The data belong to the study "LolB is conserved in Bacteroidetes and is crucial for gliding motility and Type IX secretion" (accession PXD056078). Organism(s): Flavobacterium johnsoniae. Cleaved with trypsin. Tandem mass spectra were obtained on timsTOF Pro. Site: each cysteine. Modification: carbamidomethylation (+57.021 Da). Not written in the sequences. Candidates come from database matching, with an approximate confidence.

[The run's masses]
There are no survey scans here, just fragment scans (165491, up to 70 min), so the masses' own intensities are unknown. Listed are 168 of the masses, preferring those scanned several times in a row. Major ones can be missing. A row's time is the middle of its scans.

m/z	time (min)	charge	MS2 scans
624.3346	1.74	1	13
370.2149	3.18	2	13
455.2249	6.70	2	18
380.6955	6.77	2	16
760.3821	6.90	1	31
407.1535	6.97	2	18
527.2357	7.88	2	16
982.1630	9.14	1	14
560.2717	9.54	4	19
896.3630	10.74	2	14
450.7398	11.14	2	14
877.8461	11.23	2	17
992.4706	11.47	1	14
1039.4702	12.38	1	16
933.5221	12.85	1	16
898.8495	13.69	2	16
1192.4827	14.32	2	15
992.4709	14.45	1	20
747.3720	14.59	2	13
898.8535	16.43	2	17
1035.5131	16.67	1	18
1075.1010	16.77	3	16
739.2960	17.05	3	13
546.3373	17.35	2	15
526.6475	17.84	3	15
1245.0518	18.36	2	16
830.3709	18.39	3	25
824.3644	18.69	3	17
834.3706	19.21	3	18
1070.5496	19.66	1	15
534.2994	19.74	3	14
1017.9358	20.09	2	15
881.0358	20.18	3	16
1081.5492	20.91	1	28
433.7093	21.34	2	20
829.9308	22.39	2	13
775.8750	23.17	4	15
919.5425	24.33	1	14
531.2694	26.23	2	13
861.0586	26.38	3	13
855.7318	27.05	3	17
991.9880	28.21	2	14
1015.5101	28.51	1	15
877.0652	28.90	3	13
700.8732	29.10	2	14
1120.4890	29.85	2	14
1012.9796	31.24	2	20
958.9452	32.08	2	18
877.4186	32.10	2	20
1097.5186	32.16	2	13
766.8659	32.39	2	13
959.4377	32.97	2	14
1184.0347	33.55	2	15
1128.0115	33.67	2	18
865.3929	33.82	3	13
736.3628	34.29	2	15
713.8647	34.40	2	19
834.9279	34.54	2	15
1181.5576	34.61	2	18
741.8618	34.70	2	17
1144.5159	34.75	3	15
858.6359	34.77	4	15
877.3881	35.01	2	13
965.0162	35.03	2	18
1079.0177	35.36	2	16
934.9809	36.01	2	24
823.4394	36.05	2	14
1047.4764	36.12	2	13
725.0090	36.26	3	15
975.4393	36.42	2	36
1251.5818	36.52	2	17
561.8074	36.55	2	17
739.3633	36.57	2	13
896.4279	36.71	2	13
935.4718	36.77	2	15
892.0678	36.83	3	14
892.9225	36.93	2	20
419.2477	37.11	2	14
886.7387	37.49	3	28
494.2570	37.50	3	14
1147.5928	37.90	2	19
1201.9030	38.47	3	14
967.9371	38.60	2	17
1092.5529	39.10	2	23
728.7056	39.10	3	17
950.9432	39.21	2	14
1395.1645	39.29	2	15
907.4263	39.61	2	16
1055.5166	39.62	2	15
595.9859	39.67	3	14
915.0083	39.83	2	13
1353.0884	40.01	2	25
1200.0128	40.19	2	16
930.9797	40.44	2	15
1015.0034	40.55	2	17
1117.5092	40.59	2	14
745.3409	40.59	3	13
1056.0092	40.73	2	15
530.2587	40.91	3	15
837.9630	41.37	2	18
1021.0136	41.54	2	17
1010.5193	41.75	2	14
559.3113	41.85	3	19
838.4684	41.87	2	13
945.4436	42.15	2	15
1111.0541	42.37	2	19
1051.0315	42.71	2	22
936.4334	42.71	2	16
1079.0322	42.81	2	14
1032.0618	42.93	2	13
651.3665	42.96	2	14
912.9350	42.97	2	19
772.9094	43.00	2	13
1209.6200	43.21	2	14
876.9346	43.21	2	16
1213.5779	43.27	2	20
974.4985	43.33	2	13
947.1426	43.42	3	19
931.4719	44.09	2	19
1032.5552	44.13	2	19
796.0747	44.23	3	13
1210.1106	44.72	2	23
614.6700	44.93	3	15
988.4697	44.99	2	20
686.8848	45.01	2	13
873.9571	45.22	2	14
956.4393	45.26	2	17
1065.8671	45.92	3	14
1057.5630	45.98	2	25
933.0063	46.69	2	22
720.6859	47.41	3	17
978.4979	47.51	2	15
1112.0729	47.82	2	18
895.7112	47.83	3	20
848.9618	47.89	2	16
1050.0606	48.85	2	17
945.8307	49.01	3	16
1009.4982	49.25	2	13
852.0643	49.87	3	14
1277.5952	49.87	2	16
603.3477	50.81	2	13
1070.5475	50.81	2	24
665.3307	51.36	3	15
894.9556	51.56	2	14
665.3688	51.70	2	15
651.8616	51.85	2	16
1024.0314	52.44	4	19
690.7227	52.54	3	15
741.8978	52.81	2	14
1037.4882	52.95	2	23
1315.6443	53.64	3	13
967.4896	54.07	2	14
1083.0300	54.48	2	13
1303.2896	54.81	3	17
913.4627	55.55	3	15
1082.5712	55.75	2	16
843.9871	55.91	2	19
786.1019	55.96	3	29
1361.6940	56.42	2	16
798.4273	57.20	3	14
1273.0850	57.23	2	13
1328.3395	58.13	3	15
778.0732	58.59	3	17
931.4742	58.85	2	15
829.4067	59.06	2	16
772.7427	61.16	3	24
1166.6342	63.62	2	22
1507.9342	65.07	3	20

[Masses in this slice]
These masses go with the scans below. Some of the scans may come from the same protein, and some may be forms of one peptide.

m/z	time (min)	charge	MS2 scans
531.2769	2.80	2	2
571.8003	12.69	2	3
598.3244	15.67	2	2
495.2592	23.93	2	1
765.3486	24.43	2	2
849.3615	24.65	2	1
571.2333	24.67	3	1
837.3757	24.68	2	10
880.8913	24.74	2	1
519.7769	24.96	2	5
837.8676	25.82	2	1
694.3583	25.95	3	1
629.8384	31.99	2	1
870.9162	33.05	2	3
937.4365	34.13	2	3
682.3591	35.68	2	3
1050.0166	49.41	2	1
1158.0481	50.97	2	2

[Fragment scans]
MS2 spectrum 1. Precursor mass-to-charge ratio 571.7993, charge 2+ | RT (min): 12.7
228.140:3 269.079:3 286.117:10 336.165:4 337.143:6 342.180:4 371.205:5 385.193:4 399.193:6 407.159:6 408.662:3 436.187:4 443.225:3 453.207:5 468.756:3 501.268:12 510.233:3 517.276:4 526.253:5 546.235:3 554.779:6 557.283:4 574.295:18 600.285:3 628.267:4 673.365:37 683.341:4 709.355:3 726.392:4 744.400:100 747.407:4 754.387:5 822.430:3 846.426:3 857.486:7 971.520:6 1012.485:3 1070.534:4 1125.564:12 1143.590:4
Peak assignments: 286.117 [b3], 342.180 [internal NNI], 371.205 [a4], 399.193 [b4], 443.225 [y5-NH3], 453.207 [b5-NH3], 574.295 [y6], 673.365 [y7], 683.341 [b7], 744.400 [y8], 857.486 [y9], 971.520 [y10]
Plausible peptides: {"GNNIAVNQAGGK": 0.99}
Protein: Glycosyltransferase, GT2 family (SAMN05444388_102570, A0A1M5JJU8)

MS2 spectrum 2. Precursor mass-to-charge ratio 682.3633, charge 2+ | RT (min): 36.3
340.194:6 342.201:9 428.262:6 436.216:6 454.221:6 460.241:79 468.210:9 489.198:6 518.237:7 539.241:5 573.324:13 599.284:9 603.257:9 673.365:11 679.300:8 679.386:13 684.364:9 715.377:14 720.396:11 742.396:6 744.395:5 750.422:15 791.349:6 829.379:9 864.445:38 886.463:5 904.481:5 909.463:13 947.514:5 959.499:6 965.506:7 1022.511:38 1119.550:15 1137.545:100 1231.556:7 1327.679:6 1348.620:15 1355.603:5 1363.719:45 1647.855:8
Peak assignments: 342.201 [b3], 460.241 [y4], 573.324 [y5], 673.365 [parent-H2O 2+], 720.396 [y6], 864.445 [y8], 886.463 [b9-H2O], 904.481 [b9], 965.506 [y9], 1022.511 [y10], 1119.550 [y11-H2O], 1137.545 [y11], 1363.719 [parent]
Plausible peptides: {"LIDGTGSFLPESK": 0.99}
Protein: Glycosyltransferase, GT2 family (SAMN05444388_102570, A0A1M5JJU8)

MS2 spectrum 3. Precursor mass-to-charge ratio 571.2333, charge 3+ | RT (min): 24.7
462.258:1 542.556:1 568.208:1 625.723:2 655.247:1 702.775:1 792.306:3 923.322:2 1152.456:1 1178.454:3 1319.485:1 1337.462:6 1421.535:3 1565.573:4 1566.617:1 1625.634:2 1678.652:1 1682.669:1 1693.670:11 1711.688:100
Peak assignments: 462.258 [y4], 1319.485 [b13-H2O], 1337.462 [b13], 1565.573 [b15], 1711.688 [parent]
Plausible peptides: {"SGSWAPQGNPDDSIDK plus a calcium ion in place of two protons (+37.947 Da), site not determined": 0.40}
Protein: Hypothetical lipoprotein (Fjoh_1034, A5FL42), if the peptide is right

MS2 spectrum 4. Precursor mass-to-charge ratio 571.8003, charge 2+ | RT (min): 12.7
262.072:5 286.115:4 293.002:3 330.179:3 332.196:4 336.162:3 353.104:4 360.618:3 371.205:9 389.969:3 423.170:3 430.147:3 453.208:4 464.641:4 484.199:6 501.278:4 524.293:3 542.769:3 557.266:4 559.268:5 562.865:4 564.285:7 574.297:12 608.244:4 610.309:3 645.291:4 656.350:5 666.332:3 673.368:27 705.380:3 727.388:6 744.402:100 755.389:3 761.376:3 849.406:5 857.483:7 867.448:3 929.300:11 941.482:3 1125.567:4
Same precursor as scan 1 and at about the same time. Shared peaks include scan 1's b3, y6, y7, y8 and y9.
Peak assignments: 286.115 [b3], 332.196 [y4], 453.208 [b5-NH3], 557.266 [y6-NH3], 574.297 [y6], 666.332 [b7-NH3], 673.368 [y7], 744.402 [y8], 857.483 [y9]
Plausible peptides: {"GNNIAVNQAGGK": 0.90}
Protein: Glycosyltransferase, GT2 family (SAMN05444388_102570, A0A1M5JJU8)

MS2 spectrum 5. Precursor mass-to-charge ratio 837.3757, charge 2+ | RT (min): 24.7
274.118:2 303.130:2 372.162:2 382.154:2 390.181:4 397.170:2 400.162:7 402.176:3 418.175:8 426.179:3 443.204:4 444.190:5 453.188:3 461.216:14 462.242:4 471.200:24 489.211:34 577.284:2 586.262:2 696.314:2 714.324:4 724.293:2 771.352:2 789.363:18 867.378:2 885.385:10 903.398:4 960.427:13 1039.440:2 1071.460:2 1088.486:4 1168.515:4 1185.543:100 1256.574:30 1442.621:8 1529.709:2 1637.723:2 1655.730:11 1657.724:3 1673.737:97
Peak assignments: 274.118 [internal SW], 390.181 [a4], 400.162 [b4-H2O], 402.176 [internal GSWA], 418.175 [b4], 443.204 [y8-H2O 2+], 461.216 [a5], 471.200 [b5-H2O], 489.211 [b5], 577.284 [y5], 586.262 [b6], 696.314 [b7-H2O], 714.324 [b7], 771.352 [b8], 789.363 [y7], 867.378 [b9-H2O], 885.385 [b9], 903.398 [y8], 960.427 [y9], 1071.460 [y10-NH3], 1088.486 [y10], 1168.515 [y11-NH3], 1185.543 [y11], 1256.574 [y12], 1529.709 [y14], 1673.737 [parent]
Plausible peptides: {"SGSWAPQGNPDDSIDK": 0.99}
Protein: Hypothetical lipoprotein (Fjoh_1034, A5FL42)

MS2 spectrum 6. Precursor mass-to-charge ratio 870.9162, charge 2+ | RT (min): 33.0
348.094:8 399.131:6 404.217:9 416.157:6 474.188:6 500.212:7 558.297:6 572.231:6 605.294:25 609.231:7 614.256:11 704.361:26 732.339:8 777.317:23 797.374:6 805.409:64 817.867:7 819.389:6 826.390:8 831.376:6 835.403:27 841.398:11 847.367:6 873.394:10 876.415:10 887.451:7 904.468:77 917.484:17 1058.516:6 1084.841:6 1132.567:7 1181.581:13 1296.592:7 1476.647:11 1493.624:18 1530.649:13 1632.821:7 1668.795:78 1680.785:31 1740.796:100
Peak assignments: none
Plausible peptides: unknown

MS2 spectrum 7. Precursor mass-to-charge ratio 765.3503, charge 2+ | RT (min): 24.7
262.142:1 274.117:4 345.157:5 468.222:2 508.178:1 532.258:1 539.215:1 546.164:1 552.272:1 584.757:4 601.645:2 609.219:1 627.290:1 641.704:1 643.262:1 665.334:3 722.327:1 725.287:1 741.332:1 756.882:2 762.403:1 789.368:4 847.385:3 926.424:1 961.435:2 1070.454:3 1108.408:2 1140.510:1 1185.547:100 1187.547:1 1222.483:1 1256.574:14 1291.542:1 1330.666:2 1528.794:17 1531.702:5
Relative to scan 5, the neutral mass is about 144.05 Da lighter. The peaks in common include scan 5's y7, y11 and y12. Shifted by that mass: that scan's b4 to 274.117 (b2 here), b5 to 345.157 (b3 here), b8 to 627.290 (b6 here), b9 to 741.332 (b7 here).
Peak assignments: 262.142 [y2], 274.117 [b2], 345.157 [b3], 584.757 [y11-NH3 2+], 627.290 [b6], 643.262 [internal PDDSID], 741.332 [b7], 789.368 [y7], 1070.454 [y10-H2O], 1185.547 [y11], 1256.574 [y12]
Plausible peptides: {"SWAPQGNPDDSIDK": 0.85}
Protein: Hypothetical lipoprotein (Fjoh_1034, A5FL42)

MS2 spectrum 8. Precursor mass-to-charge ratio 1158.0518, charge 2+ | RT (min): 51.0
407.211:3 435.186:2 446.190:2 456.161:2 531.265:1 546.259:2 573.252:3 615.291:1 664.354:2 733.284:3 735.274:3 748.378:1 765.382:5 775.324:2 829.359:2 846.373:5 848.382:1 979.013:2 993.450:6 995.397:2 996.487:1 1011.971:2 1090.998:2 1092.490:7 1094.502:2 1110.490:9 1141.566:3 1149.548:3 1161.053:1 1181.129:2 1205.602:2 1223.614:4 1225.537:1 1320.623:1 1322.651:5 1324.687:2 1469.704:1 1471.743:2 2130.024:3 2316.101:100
Peak assignments: 407.211 [y3], 573.252 [b6], 664.354 [y6], 733.284 [b7], 748.378 [y7-NH3], 765.382 [y7], 846.373 [b8], 993.450 [b9], 1092.490 [b10], 1110.490 [y10], 1149.548 [parent-NH3 2+], 1205.602 [b11], 1223.614 [y11], 1320.623 [b12], 1322.651 [y12], 1469.704 [y13]
Plausible peptides: {"ADTGEVCLFVLDTETGTVTMR": 0.99}
Protein: Hypothetical lipoprotein (Fjoh_1034, A5FL42)

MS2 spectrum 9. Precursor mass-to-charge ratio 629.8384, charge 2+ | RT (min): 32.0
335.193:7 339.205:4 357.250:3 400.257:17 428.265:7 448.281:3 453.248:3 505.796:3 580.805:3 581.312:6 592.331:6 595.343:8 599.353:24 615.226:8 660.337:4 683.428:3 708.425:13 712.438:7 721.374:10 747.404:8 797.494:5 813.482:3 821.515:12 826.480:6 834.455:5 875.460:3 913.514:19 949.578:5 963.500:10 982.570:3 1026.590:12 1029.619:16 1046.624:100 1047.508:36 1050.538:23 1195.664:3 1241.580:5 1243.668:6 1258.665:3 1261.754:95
Peak assignments: 599.353 [y5], 660.337 [b6], 712.438 [y6], 826.480 [y7], 913.514 [y8], 1026.590 [y9]
Plausible peptides: {"TMISNLPQNIK": 0.90}
Protein: Candidate bifunctional acetylxylan esterase/feruloyl esterase Carbohydrate esterase family 1/carbohydrate esterase family 6 (Fjoh_3878, A5FD34)

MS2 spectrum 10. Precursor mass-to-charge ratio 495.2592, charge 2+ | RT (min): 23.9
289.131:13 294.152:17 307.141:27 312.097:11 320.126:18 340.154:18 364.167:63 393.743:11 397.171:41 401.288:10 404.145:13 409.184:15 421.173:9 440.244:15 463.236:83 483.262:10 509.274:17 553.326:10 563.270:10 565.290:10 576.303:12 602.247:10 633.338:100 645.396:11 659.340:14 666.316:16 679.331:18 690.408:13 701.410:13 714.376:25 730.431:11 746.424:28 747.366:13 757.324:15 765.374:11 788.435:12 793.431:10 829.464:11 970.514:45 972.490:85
Peak assignments: 289.131 [y2-H2O], 307.141 [y2], 340.154 [b3-NH3], 364.167 [y3], 397.171 [b4-NH3], 463.236 [y4], 509.274 [b5-H2O], 633.338 [y6], 746.424 [y7]
Plausible peptides: {"QDLGIVGCK": 0.99}
Protein: Glycosyltransferase, GT2 family (SAMN05444388_102570, A0A1M5JJU8)

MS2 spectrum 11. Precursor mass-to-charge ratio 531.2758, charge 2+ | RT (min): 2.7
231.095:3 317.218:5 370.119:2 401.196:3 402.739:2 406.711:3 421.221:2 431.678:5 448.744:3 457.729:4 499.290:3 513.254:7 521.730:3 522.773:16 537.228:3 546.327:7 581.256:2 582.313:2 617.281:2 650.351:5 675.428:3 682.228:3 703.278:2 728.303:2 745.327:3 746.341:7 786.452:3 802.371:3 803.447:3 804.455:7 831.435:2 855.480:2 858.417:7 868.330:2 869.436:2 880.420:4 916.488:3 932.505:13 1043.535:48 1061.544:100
Peak assignments: 231.095 [a2], 317.218 [y3], 370.119 [b3-H2O], 522.773 [parent-NH3 2+], 546.327 [y5], 617.281 [b5], 728.303 [b6-NH3], 745.327 [b6], 803.447 [y7], 858.417 [b7], 932.505 [y8], 1061.544 [parent]
Plausible peptides: {"EEEKTQIGK": 0.99}
Protein: Hypothetical lipoprotein (Fjoh_1034, A5FL42)

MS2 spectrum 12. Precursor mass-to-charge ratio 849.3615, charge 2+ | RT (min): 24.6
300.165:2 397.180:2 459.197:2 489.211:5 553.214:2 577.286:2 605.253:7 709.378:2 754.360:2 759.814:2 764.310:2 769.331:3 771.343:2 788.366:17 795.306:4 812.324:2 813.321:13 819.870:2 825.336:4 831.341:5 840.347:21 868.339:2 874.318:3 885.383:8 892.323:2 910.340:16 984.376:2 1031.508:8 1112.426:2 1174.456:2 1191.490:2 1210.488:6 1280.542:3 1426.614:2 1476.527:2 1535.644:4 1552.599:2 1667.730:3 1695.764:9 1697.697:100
Peak assignments: 489.211 [b5], 577.286 [y5], 605.253 [y11 2+], 771.343 [b8], 795.306 [y7-H2O], 813.321 [y7], 840.347 [parent-H2O 2+], 885.383 [b9], 910.340 [y8-NH3], 984.376 [y9], 1112.426 [y10], 1191.490 [y11-H2O], 1280.542 [y12], 1535.644 [y14-H2O], 1697.697 [parent]
Plausible peptides: {"SGSWAPQGNPDDSIDK plus an aluminium ion in place of three protons (+23.958 Da), site not determined": 0.40}
Protein: Hypothetical lipoprotein (Fjoh_1034, A5FL42), if the peptide is right

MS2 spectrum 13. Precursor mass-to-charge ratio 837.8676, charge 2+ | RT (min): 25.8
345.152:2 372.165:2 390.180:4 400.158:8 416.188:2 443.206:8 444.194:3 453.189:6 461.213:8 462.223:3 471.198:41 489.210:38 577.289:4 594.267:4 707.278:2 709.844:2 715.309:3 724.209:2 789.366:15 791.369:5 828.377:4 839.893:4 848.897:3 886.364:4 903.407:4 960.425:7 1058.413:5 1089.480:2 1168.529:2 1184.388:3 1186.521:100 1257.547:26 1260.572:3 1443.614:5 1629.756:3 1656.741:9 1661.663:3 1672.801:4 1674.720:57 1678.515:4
Compared with scan 5, the neutral mass is about 0.98 Da heavier. Recurring here: scan 5's b5, y5, y7, y8 and y9. Moved by the same mass: that scan's b7 to 715.309, b9 to 886.364, y10 to 1089.480, y11 to 1186.521, y12 to 1257.547.
Peak assignments: 400.158 [b4-H2O], 443.206 [y8-H2O 2+], 461.213 [a5], 471.198 [b5-H2O], 489.210 [b5], 577.289 [y5], 715.309 [b7], 789.366 [y7], 886.364 [b9], 903.407 [y8], 960.425 [y9], 1089.480 [y10], 1168.529 [y11-H2O], 1186.521 [y11], 1257.547 [y12], 1443.614 [y13], 1674.720 [parent]
Plausible peptides: {"SGSWAPQ(+0.98)GNPDDSIDK": 0.99}
Protein: Hypothetical lipoprotein (Fjoh_1034, A5FL42)

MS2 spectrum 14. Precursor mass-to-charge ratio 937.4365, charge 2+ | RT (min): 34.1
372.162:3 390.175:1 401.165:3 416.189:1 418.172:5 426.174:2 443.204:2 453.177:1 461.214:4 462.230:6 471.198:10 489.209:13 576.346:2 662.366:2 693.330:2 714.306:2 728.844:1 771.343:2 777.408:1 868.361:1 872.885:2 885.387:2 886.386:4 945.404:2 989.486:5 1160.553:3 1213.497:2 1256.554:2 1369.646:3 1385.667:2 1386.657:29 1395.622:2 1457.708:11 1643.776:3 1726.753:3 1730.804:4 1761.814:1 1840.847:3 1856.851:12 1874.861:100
Compared with scan 5, this peptide measures about 200.12 Da heavier. Recurring here: that scan's b4, b5, b8 and b9. Moved by the same mass: that scan's y5 to 777.408 (y7 here), y7 to 989.486 (y9 here), y9 to 1160.553 (y11 here), y11 to 1385.667 (y13 here).
Peak assignments: 390.175 [a4], 418.172 [b4], 461.214 [a5], 471.198 [b5-H2O], 489.209 [b5], 662.366 [y6], 693.330 [y13 2+], 728.844 [y14 2+], 771.343 [b8], 777.408 [y7], 868.361 [b9-NH3], 885.387 [b9], 989.486 [y9], 1160.553 [y11], 1385.667 [y13]
Plausible peptides: {"SGSWAPQGNPDDSIDKSL": 0.90}
Protein: Hypothetical lipoprotein (Fjoh_1034, A5FL42)

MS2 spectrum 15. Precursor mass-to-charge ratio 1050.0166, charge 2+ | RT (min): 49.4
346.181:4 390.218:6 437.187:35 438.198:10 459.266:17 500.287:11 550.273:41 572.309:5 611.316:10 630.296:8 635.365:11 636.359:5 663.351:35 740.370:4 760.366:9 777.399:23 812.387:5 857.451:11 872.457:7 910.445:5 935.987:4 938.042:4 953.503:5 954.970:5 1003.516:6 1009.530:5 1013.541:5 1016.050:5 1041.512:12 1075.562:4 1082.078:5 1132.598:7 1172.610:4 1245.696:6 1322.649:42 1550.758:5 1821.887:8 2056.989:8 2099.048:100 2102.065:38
Peak assignments: 437.187 [b3], 550.273 [b4], 635.365 [a5], 663.351 [b5], 760.366 [b6-NH3], 777.399 [b6], 910.445 [y8], 1009.530 [y9], 1041.512 [parent-NH3 2+], 1322.649 [y12], 2099.048 [parent]
Plausible peptides: {"YICILNPDTVVAEDTFTK": 0.90}
Protein: Glycosyltransferase, GT2 family (SAMN05444388_102570, A0A1M5JJU8)

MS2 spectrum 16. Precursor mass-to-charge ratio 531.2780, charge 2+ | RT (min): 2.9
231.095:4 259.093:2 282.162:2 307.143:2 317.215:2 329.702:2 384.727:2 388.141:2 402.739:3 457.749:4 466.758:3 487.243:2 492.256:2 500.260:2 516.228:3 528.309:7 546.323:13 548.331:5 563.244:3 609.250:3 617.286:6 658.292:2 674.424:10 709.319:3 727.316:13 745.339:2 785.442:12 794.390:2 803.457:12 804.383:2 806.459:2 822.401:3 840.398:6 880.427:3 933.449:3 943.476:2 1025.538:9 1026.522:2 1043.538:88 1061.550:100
Same precursor as scan 11 and at about the same time. Shared peaks include that scan's b5, b6, y3, y5 and y7.
Peak assignments: 231.095 [a2], 259.093 [b2], 317.215 [y3], 388.141 [b3], 457.749 [y8-H2O 2+], 466.758 [y8 2+], 516.228 [b4], 528.309 [y5-H2O], 546.323 [y5], 617.286 [b5], 674.424 [y6], 727.316 [b6-H2O], 745.339 [b6], 785.442 [y7-H2O], 803.457 [y7], 840.398 [b7-H2O], 1061.550 [parent]
Plausible peptides: {"EEEKTQIGK": 0.99}
Protein: Hypothetical lipoprotein (Fjoh_1034, A5FL42)

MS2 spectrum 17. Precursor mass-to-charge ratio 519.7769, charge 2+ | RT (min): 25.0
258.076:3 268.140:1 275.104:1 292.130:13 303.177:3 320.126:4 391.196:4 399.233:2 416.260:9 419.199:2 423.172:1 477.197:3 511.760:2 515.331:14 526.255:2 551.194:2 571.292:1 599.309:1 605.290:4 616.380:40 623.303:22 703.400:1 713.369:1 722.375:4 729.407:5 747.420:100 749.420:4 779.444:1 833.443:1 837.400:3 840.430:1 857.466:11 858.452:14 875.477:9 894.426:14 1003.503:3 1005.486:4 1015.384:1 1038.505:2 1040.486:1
Peak assignments: 275.104 [b2-NH3], 292.130 [b2], 303.177 [y2], 399.233 [y3-NH3], 416.260 [y3], 423.172 [b3], 515.331 [y4], 616.380 [y5], 729.407 [y6-H2O], 747.420 [y6], 857.466 [y7-H2O], 858.452 [y7-NH3], 875.477 [y7]
Plausible peptides: {"YQMTVIQR": 0.99}
Protein: Hypothetical lipoprotein (Fjoh_1034, A5FL42)

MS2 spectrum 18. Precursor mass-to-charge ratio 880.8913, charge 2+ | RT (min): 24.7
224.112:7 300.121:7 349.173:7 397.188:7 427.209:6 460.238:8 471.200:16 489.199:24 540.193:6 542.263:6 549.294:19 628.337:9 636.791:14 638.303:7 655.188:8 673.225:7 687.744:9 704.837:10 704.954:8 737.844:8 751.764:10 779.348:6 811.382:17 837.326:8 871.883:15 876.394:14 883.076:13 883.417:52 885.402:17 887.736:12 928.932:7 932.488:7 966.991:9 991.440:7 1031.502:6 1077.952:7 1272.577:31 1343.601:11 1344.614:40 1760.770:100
Against scan 5, the neutral mass is about 87.03 Da heavier. Recurring here: scan 5's b9. Moved by the same mass: that scan's y7 to 876.394 (y8 here), y11 to 1272.577 (y12 here), y12 to 1343.601 (y13 here).
Peak assignments: 349.173 [y3], 397.188 [internal PQGN], 471.200 [b5-H2O], 549.294 [y5], 636.791 [y12 2+], 779.348 [y7], 871.883 [parent-H2O 2+], 876.394 [y8], 885.402 [b9], 1272.577 [y12], 1343.601 [y13], 1760.770 [parent]
Plausible peptides: {"SGSWAPQGNPDDSIDKS": 0.90}
Protein: Hypothetical lipoprotein (Fjoh_1034, A5FL42)

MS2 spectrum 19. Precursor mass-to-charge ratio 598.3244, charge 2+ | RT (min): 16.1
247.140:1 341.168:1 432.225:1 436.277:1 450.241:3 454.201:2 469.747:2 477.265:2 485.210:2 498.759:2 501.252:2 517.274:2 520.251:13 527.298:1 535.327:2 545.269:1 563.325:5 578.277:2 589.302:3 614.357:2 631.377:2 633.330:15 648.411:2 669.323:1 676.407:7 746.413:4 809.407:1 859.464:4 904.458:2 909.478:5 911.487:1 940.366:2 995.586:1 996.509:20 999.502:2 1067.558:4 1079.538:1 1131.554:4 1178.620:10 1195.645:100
Peak assignments: 432.225 [b4-H2O], 450.241 [b4], 498.759 [y9 2+], 520.251 [y5], 535.327 [a5], 563.325 [b5], 633.330 [y6], 648.411 [a6], 676.407 [b6], 746.413 [y7], 909.478 [y8], 996.509 [y9], 1067.558 [y10], 1195.645 [parent]
Plausible peptides: {"KASYIIGSNSR": 0.99}
Protein: Glycosyltransferase, GT2 family (SAMN05444388_102570, A0A1M5JJU8)

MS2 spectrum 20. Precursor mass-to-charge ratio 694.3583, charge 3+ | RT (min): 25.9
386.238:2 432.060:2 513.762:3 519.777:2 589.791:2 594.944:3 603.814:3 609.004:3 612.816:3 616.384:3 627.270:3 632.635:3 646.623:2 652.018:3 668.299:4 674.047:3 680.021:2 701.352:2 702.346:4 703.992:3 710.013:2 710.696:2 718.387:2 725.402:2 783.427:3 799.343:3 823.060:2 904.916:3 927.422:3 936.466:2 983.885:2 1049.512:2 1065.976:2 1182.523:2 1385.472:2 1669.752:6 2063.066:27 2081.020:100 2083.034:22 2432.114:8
Peak assignments: 513.762 [b9-NH3 2+], 519.777 [y8 2+], 603.814 [b10 2+], 616.384 [y5], 783.427 [y13 2+]
Plausible peptides: {"EEEKTQIGKYQMTVIQR": 0.90}
Protein: Hypothetical lipoprotein (Fjoh_1034, A5FL42)

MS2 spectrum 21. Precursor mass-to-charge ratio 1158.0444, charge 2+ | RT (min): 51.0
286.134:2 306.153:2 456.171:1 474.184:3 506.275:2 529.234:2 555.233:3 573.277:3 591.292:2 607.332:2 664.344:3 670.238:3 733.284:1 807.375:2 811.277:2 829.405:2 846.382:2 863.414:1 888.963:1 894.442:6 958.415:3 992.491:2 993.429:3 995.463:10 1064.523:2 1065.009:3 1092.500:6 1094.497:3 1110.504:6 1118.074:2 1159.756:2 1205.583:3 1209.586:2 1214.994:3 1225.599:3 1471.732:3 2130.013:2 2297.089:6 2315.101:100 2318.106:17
Same precursor as scan 8 and at about the same time. The peaks in common include that scan's b7, b8, b9, b10, b11, y6 and y10.
Peak assignments: 456.171 [b5-H2O], 474.184 [b5], 506.275 [y4], 555.233 [b6-H2O], 607.332 [y5], 664.344 [y6], 733.284 [b7], 846.382 [b8], 863.414 [y15-NH3 2+], 894.442 [y8], 993.429 [b9], 995.463 [y9], 1065.009 [y19 2+], 1092.500 [b10], 1110.504 [y10], 1205.583 [b11], 2315.101 [parent]
Plausible peptides: {"ADTGEVCLFVLDTETGTVTMR": 0.99}
Protein: Hypothetical lipoprotein (Fjoh_1034, A5FL42)

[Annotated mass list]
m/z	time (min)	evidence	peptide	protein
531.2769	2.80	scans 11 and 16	EEEKTQIGK	Hypothetical lipoprotein (A5FL42)
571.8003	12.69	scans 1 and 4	GNNIAVNQAGGK	Glycosyltransferase, GT2 family (A0A1M5JJU8)
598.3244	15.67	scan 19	KASYIIGSNSR	Glycosyltransferase, GT2 family (A0A1M5JJU8)
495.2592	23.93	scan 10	QDLGIVGCK	Glycosyltransferase, GT2 family (A0A1M5JJU8)
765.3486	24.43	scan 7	SWAPQGNPDDSIDK	Hypothetical lipoprotein (A5FL42)
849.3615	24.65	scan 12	SGSWAPQGNPDDSIDK plus an aluminium ion in place of three protons (+23.958 Da), site not determined (only a guess)	Hypothetical lipoprotein (A5FL42), if the peptide is right
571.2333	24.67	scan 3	SGSWAPQGNPDDSIDK with a calcium ion in place of two protons (+37.947 Da) (unlocalised) (only a guess)	Hypothetical lipoprotein (A5FL42), if the peptide is right
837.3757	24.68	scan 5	SGSWAPQGNPDDSIDK	Hypothetical lipoprotein (A5FL42)
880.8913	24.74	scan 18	SGSWAPQGNPDDSIDKS	Hypothetical lipoprotein (A5FL42)
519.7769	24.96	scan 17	YQMTVIQR	Hypothetical lipoprotein (A5FL42)
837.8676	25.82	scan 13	SGSWAPQ(+0.98)GNPDDSIDK	Hypothetical lipoprotein (A5FL42)
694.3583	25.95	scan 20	EEEKTQIGKYQMTVIQR	Hypothetical lipoprotein (A5FL42)
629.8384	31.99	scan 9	TMISNLPQNIK	Candidate bifunctional acetylxylan esterase/feruloyl esterase Carbohydrate esterase family 1/carbohydrate esterase family 6 (A5FD34)
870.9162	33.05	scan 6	unlabelled	-
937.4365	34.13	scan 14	SGSWAPQGNPDDSIDKSL	Hypothetical lipoprotein (A5FL42)
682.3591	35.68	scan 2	LIDGTGSFLPESK	Glycosyltransferase, GT2 family (A0A1M5JJU8)
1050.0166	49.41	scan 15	YICILNPDTVVAEDTFTK	Glycosyltransferase, GT2 family (A0A1M5JJU8)
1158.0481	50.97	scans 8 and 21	ADTGEVCLFVLDTETGTVTMR	Hypothetical lipoprotein (A5FL42)

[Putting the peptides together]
- Scans 1, 2, 4, 10, 15 and 19: 5 peptides of Glycosyltransferase, GT2 family (SAMN05444388_102570, A0A1M5JJU8). These scans cover residues 70-99, 108-129 and 367-377 of its 387 residues.
- Scans 5, 7, 8, 11, 13, 14, 16, 17, 18, 20 and 21: 8 peptides of Hypothetical lipoprotein (Fjoh_1034, A5FL42). These scans cover residues 24-61 and 65-82 of its 82 residues. Scans 3 and 12 may belong here too.